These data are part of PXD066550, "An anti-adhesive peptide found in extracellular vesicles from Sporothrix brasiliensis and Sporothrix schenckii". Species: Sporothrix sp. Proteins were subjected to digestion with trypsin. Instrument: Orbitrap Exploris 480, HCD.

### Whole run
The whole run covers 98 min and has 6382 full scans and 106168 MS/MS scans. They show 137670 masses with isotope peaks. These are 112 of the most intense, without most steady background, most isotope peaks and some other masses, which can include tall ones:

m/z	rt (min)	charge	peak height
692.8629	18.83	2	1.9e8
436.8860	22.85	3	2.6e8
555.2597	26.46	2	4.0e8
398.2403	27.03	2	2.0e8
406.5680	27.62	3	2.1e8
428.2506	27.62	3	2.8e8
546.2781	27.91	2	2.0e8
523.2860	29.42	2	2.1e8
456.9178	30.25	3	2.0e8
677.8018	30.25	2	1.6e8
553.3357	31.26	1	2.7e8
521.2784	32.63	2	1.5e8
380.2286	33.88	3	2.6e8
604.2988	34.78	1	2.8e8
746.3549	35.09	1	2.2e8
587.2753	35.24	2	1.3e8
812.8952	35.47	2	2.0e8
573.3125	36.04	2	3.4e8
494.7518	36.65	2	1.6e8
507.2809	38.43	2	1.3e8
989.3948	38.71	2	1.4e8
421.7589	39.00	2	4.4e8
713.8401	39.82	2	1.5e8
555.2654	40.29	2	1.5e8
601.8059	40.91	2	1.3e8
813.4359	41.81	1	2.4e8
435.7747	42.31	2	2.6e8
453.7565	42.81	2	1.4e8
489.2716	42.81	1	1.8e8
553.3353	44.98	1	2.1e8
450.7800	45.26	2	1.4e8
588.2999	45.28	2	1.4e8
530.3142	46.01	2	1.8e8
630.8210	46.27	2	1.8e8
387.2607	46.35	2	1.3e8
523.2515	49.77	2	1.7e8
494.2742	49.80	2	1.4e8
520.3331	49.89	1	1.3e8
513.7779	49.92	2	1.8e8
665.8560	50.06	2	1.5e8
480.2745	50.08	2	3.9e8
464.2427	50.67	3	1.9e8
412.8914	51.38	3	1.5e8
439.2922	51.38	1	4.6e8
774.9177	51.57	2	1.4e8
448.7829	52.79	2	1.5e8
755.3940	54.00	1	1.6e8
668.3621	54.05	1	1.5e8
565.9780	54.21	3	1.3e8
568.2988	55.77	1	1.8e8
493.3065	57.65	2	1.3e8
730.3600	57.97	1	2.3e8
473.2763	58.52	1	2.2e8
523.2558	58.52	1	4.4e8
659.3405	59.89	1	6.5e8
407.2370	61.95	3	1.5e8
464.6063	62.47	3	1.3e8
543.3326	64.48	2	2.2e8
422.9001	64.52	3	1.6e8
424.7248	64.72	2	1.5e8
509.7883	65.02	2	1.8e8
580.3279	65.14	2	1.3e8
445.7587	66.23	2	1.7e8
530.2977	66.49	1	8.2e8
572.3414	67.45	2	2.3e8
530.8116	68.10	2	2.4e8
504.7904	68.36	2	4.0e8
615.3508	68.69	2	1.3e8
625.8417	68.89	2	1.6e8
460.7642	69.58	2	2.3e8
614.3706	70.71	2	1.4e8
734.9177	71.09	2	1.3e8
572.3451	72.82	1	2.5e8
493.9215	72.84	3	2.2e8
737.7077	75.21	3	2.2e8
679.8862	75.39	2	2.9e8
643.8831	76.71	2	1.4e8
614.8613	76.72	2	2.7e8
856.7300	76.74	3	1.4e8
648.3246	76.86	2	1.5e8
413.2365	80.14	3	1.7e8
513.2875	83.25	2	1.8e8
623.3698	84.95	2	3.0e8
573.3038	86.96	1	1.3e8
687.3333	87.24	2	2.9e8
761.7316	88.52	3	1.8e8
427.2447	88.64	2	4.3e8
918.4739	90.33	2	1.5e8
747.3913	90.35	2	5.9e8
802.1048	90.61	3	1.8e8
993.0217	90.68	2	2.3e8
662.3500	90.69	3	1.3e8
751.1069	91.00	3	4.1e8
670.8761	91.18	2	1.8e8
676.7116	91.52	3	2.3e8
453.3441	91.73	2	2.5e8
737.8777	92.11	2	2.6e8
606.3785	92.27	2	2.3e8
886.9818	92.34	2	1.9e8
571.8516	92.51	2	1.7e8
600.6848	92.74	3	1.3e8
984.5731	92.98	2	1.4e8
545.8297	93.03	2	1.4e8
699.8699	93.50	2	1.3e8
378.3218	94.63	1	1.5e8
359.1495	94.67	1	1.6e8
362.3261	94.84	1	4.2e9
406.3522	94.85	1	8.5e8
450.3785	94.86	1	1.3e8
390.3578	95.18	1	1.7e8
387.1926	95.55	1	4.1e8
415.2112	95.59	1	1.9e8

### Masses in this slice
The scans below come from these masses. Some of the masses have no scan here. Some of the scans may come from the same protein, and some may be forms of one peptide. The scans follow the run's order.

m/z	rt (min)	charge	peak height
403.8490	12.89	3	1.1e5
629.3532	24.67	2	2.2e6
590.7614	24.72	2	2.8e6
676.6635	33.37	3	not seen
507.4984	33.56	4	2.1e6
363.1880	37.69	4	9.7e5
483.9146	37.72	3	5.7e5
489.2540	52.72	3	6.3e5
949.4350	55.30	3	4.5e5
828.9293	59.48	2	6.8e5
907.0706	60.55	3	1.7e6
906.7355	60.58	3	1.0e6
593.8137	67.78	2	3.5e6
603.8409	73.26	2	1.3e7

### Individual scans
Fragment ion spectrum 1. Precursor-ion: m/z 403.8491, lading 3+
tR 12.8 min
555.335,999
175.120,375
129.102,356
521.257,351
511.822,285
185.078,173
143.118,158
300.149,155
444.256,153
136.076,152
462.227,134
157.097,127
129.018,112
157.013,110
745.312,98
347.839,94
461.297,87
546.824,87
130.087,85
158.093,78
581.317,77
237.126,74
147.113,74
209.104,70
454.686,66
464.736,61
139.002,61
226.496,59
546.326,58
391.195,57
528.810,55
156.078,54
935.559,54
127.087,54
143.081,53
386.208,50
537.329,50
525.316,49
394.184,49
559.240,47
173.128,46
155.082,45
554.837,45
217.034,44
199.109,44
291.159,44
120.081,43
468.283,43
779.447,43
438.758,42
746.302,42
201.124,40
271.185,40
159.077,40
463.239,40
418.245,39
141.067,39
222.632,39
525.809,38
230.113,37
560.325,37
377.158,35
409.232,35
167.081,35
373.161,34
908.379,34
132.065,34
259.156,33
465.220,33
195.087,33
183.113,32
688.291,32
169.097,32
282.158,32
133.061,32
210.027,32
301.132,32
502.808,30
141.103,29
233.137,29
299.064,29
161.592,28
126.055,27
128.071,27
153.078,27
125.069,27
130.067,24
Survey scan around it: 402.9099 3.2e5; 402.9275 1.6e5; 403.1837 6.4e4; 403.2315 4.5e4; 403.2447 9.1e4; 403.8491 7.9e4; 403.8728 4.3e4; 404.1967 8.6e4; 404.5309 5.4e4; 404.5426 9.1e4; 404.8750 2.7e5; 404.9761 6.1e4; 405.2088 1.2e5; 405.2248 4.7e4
Potential peptides:
1. VTTYGESHC[Carbamidomethyl]R (0.90)
Identified fragments:
y1 175.120
y4 559.240
y5 688.291
y6 745.312
y6++ 373.161
y7 908.379
y7++ 454.686
b2 201.124
y1-NH3 158.093
b2-H2O 183.113
a2 173.128
Y immonium 136.076

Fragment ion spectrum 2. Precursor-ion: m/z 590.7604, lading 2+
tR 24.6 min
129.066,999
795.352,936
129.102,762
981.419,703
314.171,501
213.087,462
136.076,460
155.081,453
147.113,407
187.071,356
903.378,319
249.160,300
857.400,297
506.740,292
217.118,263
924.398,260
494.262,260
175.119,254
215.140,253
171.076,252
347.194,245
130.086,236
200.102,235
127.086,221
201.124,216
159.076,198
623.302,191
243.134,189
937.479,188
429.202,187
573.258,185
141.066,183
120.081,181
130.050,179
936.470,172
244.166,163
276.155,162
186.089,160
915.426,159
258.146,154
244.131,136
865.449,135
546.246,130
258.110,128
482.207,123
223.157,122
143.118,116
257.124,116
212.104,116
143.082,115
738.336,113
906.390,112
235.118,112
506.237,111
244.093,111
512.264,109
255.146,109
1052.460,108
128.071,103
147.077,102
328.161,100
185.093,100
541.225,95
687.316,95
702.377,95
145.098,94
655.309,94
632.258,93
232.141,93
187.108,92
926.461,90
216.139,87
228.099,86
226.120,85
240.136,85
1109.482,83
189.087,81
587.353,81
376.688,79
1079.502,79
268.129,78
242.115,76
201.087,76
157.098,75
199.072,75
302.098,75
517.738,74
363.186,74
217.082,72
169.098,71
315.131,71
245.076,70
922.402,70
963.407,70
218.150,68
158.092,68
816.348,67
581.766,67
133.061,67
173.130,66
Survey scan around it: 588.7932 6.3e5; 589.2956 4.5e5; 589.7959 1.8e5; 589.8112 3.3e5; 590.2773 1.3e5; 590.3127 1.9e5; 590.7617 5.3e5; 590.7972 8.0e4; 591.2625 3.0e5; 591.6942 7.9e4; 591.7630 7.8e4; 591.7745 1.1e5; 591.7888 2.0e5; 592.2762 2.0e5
Potential peptides:
1. AGAGEGDEFAEK (0.99)
Identified fragments:
y1 147.113
y2 276.155
y3 347.194
y4 494.262
y5 623.302
y6 738.336
y7 795.352
y8 924.398
y9 981.419
y10 1052.460
y11 1109.482
b2 129.066
b3 200.102
b4 257.124
y1-H2O 129.102
y1-NH3 130.086
y2-H2O 258.146
y8-H2O 906.390
y9-H2O 963.407
y9-H2O++ 482.207
internal-GAG 186.089
internal-GEG 244.093
internal-AGE 258.110
internal-EGD 302.098
internal-GAGE 315.131
F immonium 120.081

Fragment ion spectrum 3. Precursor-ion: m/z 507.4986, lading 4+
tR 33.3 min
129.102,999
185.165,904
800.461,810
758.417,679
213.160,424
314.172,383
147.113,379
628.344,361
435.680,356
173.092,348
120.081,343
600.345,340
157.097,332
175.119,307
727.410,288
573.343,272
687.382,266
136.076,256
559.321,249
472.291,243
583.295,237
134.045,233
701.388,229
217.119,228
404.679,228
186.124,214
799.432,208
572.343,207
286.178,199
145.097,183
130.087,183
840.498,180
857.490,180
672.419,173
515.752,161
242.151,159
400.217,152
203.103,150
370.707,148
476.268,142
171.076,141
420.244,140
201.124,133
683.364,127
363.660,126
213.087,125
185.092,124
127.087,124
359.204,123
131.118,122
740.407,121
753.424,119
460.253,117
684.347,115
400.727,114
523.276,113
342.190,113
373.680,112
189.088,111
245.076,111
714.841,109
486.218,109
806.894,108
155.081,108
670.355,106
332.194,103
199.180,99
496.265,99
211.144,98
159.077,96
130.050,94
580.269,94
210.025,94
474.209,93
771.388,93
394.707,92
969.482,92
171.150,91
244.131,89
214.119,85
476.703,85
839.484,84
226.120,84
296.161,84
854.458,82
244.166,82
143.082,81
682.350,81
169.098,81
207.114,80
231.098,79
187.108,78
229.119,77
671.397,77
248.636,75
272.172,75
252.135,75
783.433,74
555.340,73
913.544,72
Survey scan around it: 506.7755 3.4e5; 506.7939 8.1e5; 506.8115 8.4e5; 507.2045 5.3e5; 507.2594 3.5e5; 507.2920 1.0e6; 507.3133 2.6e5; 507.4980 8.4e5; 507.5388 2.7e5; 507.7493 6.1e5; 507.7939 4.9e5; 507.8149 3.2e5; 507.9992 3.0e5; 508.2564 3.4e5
Potential peptides:
1. PSTEAIDDTKDTAVSHSPR (0.90)
Identified fragments:
y1 175.119
y2 272.172
y3 359.204
y4 496.265
y4++ 248.636
y5 583.295
y6 682.350
y8 854.458
y9 969.482
y11+++ 400.217
y13++ 714.841
y14++ 771.388
y15++ 806.894
b2 185.092
b5 486.218
a2 157.097

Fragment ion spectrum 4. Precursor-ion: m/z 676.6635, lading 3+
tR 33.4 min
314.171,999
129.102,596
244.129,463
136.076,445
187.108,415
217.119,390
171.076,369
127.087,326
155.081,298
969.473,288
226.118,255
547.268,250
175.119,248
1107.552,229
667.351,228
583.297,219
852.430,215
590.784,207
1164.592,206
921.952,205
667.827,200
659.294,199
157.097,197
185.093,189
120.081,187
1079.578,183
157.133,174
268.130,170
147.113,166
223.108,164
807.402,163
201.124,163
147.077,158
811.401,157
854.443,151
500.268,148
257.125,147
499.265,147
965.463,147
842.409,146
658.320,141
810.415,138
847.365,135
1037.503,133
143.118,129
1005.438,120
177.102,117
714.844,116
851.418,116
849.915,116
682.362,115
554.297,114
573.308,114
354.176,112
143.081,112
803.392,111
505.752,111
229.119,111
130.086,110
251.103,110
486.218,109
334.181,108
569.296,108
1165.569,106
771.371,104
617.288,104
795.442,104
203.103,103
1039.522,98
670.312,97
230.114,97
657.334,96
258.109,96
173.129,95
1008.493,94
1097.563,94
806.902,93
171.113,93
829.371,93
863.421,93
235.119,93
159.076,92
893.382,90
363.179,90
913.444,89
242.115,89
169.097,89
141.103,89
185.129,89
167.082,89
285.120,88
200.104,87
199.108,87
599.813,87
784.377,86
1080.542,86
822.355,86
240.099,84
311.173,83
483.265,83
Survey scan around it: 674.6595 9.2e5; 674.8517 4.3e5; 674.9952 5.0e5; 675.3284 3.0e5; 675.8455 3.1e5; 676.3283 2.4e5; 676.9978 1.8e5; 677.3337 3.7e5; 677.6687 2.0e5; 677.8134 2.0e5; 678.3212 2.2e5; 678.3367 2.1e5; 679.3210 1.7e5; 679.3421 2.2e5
Potential peptides:
1. PSTEAIDDTKDTAVSHSPR at M+1 (0.99)
Identified fragments:
y1 175.119
y5 583.297
y6 682.362
y8 854.443
y9 969.473
y10 1097.563
y11++ 599.813
y12++ 657.334
y13++ 714.844
y14++ 771.371
y15++ 806.902
y17++ 921.952
y18++ 965.463
b2 185.093
b5 486.218
b8 829.371
y10-H2O 1079.578
y10-NH3 1080.542
y17-NH3++ 913.444
b2-H2O 167.082
b3-H2O 268.130
a2 157.097
p-H2O+++ 670.312
y15++ 13C 807.402

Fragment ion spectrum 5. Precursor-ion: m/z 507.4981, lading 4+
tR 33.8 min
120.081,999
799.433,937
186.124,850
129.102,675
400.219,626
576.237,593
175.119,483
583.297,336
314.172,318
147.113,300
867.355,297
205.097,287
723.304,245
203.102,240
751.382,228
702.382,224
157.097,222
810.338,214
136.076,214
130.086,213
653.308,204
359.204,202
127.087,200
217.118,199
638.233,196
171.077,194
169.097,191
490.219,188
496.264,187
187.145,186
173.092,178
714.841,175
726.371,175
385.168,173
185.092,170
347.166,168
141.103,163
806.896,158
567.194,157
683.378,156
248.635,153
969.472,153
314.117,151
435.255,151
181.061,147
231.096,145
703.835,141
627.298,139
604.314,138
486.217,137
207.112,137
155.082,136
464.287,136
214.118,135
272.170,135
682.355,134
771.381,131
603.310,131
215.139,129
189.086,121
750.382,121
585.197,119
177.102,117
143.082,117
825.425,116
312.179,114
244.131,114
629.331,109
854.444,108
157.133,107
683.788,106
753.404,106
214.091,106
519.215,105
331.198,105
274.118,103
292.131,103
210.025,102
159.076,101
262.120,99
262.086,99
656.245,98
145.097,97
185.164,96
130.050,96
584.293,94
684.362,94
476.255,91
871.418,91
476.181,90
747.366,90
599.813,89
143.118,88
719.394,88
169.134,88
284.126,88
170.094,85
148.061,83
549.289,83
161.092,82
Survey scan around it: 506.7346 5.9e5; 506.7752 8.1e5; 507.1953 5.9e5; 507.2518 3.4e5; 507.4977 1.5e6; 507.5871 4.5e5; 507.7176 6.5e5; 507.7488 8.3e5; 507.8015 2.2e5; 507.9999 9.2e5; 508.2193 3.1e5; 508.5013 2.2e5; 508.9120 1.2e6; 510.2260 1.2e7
The same precursor as scan 3. Shared peaks include scan 3's y4++, y5, y6, y8, y9, y13++, y14++ and y15++.
Potential peptides:
1. PSTEAIDDTKDTAVSHSPR (0.99)
Identified fragments:
y1 175.119
y2 272.170
y3 359.204
y4 496.264
y4++ 248.635
y5 583.297
y6 682.355
y7 753.404
y8 854.444
y9 969.472
y10++ 549.289
y11++ 599.813
y13++ 714.841
y14++ 771.381
y15++ 806.896
y16++ 871.418
b2 185.092
b5 486.217
a2 157.097
Looks chimeric with: FGSFGGDGDR/2 at m/z 507.72, with b2 205.097, b3 292.131, y3 347.166, y5 519.215, y6 576.237, y7 723.304, y8 810.338, y9 867.355

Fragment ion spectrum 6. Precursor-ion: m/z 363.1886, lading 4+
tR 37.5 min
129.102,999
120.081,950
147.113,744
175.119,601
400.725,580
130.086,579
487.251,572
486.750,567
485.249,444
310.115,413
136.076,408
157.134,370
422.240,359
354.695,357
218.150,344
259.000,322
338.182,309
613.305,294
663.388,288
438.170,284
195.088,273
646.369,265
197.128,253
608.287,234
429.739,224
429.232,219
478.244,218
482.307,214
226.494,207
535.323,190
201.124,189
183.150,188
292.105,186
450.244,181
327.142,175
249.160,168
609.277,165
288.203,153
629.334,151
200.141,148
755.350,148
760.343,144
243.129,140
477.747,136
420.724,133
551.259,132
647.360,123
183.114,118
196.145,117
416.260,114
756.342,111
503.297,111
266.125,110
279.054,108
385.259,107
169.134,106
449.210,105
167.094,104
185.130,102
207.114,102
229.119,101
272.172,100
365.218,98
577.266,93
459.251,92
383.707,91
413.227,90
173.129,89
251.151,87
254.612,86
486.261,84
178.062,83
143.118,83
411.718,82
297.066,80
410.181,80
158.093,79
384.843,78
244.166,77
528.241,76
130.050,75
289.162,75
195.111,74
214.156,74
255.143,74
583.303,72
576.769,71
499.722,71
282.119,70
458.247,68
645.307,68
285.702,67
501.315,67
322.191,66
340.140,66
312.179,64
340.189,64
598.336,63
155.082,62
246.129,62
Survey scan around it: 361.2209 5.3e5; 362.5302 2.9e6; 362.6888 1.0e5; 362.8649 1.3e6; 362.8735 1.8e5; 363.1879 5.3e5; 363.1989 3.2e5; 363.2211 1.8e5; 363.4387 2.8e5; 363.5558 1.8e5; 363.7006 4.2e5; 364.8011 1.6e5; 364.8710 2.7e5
Potential peptides:
1. LAIPGTHDTMTHR (0.90)
Identified fragments:
y1 175.119
y2 312.179
y3 413.227
y3++ 207.114
y5 645.307
y6 760.343
y7++ 449.210
y8++ 499.722
y9++ 528.241
y10++ 576.769
y10+++ 384.843
b2 185.130
y1-NH3 158.093
b6-H2O 535.323
a2 157.134
y10++ 13C 577.266

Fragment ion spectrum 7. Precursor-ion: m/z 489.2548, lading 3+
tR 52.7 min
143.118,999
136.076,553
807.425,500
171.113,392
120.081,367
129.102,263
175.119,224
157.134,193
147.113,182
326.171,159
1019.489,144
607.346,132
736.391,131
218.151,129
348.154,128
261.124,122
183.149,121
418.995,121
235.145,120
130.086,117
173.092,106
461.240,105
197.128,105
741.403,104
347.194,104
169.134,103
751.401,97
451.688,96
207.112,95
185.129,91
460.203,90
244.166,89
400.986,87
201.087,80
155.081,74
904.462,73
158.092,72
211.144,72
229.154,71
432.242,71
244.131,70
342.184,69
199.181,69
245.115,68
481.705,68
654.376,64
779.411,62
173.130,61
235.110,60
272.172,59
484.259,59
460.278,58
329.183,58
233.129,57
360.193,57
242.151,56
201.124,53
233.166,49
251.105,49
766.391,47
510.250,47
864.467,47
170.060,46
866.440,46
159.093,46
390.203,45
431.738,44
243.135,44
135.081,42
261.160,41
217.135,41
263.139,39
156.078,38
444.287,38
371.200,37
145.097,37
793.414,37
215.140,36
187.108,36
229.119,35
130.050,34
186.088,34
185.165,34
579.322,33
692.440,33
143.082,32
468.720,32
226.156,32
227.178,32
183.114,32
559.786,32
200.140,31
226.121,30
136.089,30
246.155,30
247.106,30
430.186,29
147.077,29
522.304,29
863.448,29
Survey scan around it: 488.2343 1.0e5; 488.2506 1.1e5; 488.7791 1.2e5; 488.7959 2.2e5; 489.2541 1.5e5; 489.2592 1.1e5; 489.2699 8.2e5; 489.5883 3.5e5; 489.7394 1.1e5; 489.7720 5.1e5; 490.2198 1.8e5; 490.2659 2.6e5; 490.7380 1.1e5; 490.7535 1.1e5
Potential peptides:
1. IAYVDYSGLHTAR (0.99)
Identified fragments:
y1 175.119
y2 246.155
y4 484.259
y6 654.376
y7 741.403
y7++ 371.200
y8 904.462
y9 1019.489
y9++ 510.250
y10++ 559.786
b2 185.129
y1-NH3 158.092
a2 157.134
Y immonium 136.076

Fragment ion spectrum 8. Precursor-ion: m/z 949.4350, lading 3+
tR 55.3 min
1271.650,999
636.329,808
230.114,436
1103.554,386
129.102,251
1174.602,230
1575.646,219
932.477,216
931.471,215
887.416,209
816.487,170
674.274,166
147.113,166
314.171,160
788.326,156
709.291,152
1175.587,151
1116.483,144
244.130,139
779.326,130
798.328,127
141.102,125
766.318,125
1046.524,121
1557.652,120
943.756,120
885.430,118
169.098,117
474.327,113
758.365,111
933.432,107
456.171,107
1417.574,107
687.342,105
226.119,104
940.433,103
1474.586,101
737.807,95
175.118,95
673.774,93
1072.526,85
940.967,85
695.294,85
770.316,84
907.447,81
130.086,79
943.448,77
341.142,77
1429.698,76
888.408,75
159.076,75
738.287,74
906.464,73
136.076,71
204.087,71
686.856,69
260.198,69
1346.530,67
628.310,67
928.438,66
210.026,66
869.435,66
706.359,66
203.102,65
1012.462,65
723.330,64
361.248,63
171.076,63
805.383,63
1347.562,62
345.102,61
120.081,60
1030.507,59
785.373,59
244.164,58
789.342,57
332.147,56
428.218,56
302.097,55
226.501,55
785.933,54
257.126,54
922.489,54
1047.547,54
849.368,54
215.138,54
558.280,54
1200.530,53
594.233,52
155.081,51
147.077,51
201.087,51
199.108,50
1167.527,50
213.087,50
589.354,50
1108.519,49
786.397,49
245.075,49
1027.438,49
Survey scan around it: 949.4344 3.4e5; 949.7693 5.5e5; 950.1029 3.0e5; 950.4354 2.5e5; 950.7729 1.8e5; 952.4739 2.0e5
Potential peptides:
1. KAEDEAEGGADDSAAAAPAGEDGGLDLTLK at M+2 (0.90)
Identified fragments:
y1 147.113
y2 260.198
y3 361.248
y4 474.327
y5 589.354
y8 816.487
b14 1346.530
b14++ 673.774
b15 1417.574
b15++ 709.291
y1-H2O 129.102
y1-NH3 130.086
b14++ 13C 674.274

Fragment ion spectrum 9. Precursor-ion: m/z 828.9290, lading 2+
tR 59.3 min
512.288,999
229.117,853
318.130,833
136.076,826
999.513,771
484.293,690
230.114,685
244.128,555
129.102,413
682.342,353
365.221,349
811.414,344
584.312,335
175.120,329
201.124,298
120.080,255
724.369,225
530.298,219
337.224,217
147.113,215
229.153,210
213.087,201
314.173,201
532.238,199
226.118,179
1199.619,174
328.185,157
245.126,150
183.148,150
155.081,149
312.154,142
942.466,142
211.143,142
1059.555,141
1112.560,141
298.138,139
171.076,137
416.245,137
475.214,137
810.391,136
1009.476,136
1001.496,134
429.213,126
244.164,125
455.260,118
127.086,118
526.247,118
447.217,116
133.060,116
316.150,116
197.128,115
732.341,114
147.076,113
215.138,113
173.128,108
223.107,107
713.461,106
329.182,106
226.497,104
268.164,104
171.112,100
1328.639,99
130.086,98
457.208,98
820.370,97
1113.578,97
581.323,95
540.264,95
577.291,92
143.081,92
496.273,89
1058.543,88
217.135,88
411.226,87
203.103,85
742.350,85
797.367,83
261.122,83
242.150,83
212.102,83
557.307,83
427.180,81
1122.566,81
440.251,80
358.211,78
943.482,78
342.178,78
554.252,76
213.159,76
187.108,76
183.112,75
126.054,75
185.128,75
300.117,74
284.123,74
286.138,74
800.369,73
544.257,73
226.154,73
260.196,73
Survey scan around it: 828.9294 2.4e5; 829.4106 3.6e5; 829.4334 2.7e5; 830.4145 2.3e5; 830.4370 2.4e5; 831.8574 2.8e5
Potential peptides:
1. VEVESIGLPSDGGPATK at M+1 (0.99)
Identified fragments:
y1 147.113
y4 416.245
y6 530.298
y8 732.341
y10 942.466
y11 999.513
y13 1199.619
y14 1328.639
b2 229.117
b3 328.185
b5 544.257
y1-H2O 129.102
y1-NH3 130.086
y5-H2O 455.260
y6-H2O 512.288
b5-H2O 526.247
a2 201.124
internal-GGP 212.102
internal-GPA 226.118
internal-GLP 268.164
internal-VES-H2O 298.138
internal-PSD 300.117
internal-VES 316.150

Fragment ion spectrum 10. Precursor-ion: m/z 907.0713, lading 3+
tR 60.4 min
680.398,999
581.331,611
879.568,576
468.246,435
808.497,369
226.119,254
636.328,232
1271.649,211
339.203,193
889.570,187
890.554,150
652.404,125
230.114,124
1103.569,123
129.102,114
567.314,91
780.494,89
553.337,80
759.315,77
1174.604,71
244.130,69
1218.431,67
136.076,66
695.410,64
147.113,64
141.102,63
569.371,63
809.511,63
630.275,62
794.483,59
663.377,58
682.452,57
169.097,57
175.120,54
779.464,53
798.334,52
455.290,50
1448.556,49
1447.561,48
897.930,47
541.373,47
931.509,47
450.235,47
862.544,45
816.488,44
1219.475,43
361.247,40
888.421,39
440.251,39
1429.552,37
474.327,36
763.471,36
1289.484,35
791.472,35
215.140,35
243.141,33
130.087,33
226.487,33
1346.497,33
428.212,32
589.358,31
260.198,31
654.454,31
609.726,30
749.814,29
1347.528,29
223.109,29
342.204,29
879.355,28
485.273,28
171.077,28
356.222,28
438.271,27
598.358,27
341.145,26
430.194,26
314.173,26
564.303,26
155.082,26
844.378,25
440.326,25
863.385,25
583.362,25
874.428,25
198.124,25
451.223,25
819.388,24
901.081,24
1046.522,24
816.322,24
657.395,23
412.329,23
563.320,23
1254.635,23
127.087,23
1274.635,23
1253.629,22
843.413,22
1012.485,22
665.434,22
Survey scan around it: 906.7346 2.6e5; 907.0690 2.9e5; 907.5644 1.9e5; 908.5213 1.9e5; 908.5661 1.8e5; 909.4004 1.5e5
Potential peptides:
1. AEDEAEGGADDSAAAAPAGEDGGLDLTLK at M+3 (0.65)
2. another sequence or form (0.35)
Identified fragments:
y1 147.113
y2 260.198
y3 361.247
y4 474.327
y5 589.358
y8 816.488
y9 931.509
b13 1218.431
b14 1289.484
y1-H2O 129.102
y1-NH3 130.087

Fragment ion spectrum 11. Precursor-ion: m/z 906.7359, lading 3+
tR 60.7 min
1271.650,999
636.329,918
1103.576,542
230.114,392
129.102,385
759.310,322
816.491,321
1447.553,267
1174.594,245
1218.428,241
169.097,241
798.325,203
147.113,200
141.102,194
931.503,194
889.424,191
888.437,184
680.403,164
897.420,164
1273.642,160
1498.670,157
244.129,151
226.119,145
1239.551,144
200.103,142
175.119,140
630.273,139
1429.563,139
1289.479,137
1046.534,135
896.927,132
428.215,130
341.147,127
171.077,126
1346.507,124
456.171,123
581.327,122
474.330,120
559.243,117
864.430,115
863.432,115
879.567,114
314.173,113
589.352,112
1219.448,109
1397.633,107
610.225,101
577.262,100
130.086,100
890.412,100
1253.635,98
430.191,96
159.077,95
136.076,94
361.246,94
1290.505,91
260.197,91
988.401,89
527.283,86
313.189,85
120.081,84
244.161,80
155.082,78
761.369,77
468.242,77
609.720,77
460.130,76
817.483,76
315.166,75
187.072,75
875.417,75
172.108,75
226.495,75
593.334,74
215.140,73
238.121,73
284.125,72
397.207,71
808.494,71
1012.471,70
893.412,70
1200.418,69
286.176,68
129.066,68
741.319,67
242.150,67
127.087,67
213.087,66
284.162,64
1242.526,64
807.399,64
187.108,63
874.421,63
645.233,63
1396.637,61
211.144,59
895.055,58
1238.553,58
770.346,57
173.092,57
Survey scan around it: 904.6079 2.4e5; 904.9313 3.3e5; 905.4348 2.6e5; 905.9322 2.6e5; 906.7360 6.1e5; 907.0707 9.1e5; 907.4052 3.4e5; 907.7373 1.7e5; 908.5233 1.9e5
Potential peptides:
1. AEDEAEGGADDSAAAAPAGEDGGLDLTLK at M+2 (0.90)
Identified fragments:
y1 147.113
y2 260.197
y3 361.246
y4 474.330
y5 589.352
y8 816.491
y9 931.503
b6 645.233
b13 1218.428
b14 1289.479
y1-H2O 129.102
y1-NH3 130.086
y5-H2O++ 286.176
b13-H2O 1200.418
a2 173.092

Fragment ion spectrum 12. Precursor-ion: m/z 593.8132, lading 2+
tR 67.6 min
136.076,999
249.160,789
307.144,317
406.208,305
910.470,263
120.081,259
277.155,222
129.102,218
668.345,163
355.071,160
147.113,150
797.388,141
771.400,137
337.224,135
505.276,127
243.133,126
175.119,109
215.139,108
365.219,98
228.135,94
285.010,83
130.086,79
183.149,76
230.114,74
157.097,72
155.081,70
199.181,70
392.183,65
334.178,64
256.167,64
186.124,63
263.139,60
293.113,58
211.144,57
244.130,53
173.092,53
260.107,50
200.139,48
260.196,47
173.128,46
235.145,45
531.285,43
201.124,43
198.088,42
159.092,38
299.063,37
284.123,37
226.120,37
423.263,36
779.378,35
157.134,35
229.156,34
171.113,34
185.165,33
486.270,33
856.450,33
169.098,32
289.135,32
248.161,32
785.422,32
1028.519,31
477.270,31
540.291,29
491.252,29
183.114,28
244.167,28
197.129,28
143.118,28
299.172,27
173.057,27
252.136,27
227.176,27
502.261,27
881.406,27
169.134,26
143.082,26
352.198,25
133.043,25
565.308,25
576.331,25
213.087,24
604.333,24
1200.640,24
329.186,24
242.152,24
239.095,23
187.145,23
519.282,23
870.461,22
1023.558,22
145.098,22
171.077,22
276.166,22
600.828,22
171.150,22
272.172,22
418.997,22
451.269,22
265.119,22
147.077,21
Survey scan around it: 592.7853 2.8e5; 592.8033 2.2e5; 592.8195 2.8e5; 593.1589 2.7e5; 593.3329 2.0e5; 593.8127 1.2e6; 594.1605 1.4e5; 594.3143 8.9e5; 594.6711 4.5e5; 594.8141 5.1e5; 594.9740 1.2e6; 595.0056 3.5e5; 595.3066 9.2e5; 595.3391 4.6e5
Potential peptides:
1. YIIEYVVC[Carbamidomethyl]K (0.99)
Identified fragments:
y1 147.113
y2 307.144
y3 406.208
y4 505.276
y5 668.345
y6 797.388
y7 910.470
y8 1023.558
b2 277.155
b4 519.282
y1-H2O 129.102
y1-NH3 130.086
y2-H2O 289.135
y6-H2O 779.378
a2 249.160
internal-II-CO 199.181
internal-IE-CO 215.139
internal-II 227.176
internal-YV-CO 235.145
internal-IE 243.133
internal-VC[Carbamidomethyl] 260.107
internal-YV 263.139
internal-EY-CO 265.119
internal-EY 293.113
internal-EYV 392.183
internal-EYVV 491.252
C(cam) immonium 133.043
Y immonium 136.076

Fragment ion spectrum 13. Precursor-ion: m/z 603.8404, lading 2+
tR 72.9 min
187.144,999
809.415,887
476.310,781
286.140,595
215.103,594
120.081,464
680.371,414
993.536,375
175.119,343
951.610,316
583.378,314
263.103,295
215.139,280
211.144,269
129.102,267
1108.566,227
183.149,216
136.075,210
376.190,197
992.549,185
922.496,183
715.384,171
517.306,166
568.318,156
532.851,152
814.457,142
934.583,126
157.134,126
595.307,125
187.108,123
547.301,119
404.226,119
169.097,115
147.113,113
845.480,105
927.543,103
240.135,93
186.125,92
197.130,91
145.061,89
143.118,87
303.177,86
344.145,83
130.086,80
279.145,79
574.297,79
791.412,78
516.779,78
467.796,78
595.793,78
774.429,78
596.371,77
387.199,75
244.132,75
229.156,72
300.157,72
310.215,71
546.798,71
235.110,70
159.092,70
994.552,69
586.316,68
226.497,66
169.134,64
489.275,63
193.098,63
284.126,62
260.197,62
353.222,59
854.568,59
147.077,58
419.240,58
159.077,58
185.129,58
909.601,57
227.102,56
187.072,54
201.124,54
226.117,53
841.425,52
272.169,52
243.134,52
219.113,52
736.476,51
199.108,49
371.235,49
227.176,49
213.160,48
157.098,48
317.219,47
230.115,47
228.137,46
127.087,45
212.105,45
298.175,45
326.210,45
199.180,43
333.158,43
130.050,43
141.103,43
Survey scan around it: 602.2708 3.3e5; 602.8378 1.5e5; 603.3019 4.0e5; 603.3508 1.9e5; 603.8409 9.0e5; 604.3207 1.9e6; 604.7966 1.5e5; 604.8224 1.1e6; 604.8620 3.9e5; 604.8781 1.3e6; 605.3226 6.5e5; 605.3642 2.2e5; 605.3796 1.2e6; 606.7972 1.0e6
Potential peptides:
1. TIFANITEVAK (0.98)
Identified fragments:
y1 147.113
y3 317.219
y5 547.301
y7 774.429
y8 845.480
y9 992.549
b2 215.139
y1-H2O 129.102
y1-NH3 130.086
y2-NH3 201.124
b2-H2O 197.130
a2 187.144
F immonium 120.081
Looks chimeric with: VDAIEYLTQR/2 at m/z 604.32, with y1 175.119, b2 215.103, b3 286.140, y2 303.177, y3 404.226, y5 680.371, y6 809.415, y8 993.536, y9 1108.566

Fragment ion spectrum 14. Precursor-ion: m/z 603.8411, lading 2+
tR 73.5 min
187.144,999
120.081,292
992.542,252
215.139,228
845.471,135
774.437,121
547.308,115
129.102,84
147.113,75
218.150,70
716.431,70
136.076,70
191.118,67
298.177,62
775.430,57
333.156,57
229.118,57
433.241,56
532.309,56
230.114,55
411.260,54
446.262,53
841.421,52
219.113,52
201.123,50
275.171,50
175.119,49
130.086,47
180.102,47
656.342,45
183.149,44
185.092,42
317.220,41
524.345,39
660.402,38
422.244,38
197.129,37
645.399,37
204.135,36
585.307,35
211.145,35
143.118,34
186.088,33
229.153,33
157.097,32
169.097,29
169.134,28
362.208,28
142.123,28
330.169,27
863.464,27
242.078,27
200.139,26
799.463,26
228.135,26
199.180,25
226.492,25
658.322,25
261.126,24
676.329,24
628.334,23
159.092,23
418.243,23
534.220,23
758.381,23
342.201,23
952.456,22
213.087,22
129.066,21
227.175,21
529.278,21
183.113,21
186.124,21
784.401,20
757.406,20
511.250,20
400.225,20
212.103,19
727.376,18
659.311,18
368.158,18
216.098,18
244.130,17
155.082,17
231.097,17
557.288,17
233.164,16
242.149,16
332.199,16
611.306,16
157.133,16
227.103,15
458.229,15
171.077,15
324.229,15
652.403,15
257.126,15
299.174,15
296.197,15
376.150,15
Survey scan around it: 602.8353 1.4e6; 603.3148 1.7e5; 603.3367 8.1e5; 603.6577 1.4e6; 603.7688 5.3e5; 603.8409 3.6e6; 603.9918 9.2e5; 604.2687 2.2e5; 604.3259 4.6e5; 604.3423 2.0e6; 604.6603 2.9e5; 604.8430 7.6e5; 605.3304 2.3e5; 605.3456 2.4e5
Same precursor as scan 13. Recurring here: that scan's b2, y1, y3, y5, y7, y8 and y9.
Potential peptides:
1. TIFANITEVAK (0.99)
Identified fragments:
y1 147.113
y2 218.150
y3 317.220
y4 446.262
y5 547.308
y7 774.437
y8 845.471
y9 992.542
b2 215.139
b3 362.208
b4 433.241
y1-H2O 129.102
y1-NH3 130.086
y2-H2O 200.139
y2-NH3 201.123
y7-NH3 757.406
b2-H2O 197.129
b5-H2O 529.278
a2 187.144
internal-AN 186.088
internal-FA-CO 191.118
internal-TE-H2O 213.087
internal-FA 219.113
internal-NI 228.135
internal-EV 229.118
internal-TE 231.097
internal-ANI 299.174
internal-TEV 330.169
internal-IFA 332.199
internal-FAN 333.156
F immonium 120.081

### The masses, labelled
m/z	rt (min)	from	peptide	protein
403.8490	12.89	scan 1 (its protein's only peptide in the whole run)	VTTYGESHC[Carbamidomethyl]R	ARO2 (rests on one peptide)
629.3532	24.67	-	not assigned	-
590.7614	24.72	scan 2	AGAGEGDEFAEK	a variant or close relative of SUI3
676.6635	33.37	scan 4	PSTEAIDDTKDTAVSHSPR at M+1	SUI3
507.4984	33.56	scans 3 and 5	PSTEAIDDTKDTAVSHSPR	SUI3
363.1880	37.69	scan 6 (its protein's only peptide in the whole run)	LAIPGTHDTMTHR	Phosphatidylinositol-specific phospholipase C X domain-containing protein (A0ABP0DCA8) (rests on one peptide)
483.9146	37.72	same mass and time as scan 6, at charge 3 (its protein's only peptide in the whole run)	LAIPGTHDTMTHR	Phosphatidylinositol-specific phospholipase C X domain-containing protein (A0ABP0DCA8) (rests on one peptide)
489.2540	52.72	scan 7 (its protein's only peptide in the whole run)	IAYVDYSGLHTAR	Cleavage and polyadenylation specificity factor subunit 2 (A0ABP0B3Y0) (rests on one peptide)
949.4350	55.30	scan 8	KAEDEAEGGADDSAAAAPAGEDGGLDLTLK at M+2	SUI3
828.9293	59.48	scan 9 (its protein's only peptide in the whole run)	VEVESIGLPSDGGPATK at M+1	Cleavage and polyadenylation specificity factor subunit 2 (A0ABP0B3Y0) (rests on one peptide)
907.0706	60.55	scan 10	AEDEAEGGADDSAAAAPAGEDGGLDLTLK at M+3 (uncertain)	SUI3, if the peptide is right
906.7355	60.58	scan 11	AEDEAEGGADDSAAAAPAGEDGGLDLTLK at M+2	SUI3
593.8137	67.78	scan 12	YIIEYVVC[Carbamidomethyl]K	SUI3
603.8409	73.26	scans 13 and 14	TIFANITEVAK	SUI3

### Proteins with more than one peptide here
- Scans 2, 3, 4, 5, 8, 11, 12, 13 and 14: 6 peptides of Translation initiation factor eIF-2 beta subunit (SUI3, A0ABP0C526, Sporothrix eucalyptigena) or of its close relatives. Scan 10 may belong here too.
- Scans 7 and 9: 2 peptides of Cleavage and polyadenylation specificity factor subunit 2 (SEUCBS140593_002107, A0ABP0B3Y0, Sporothrix eucalyptigena). These scans cover residues 761-773 and 986-1002 of its 1024 residues.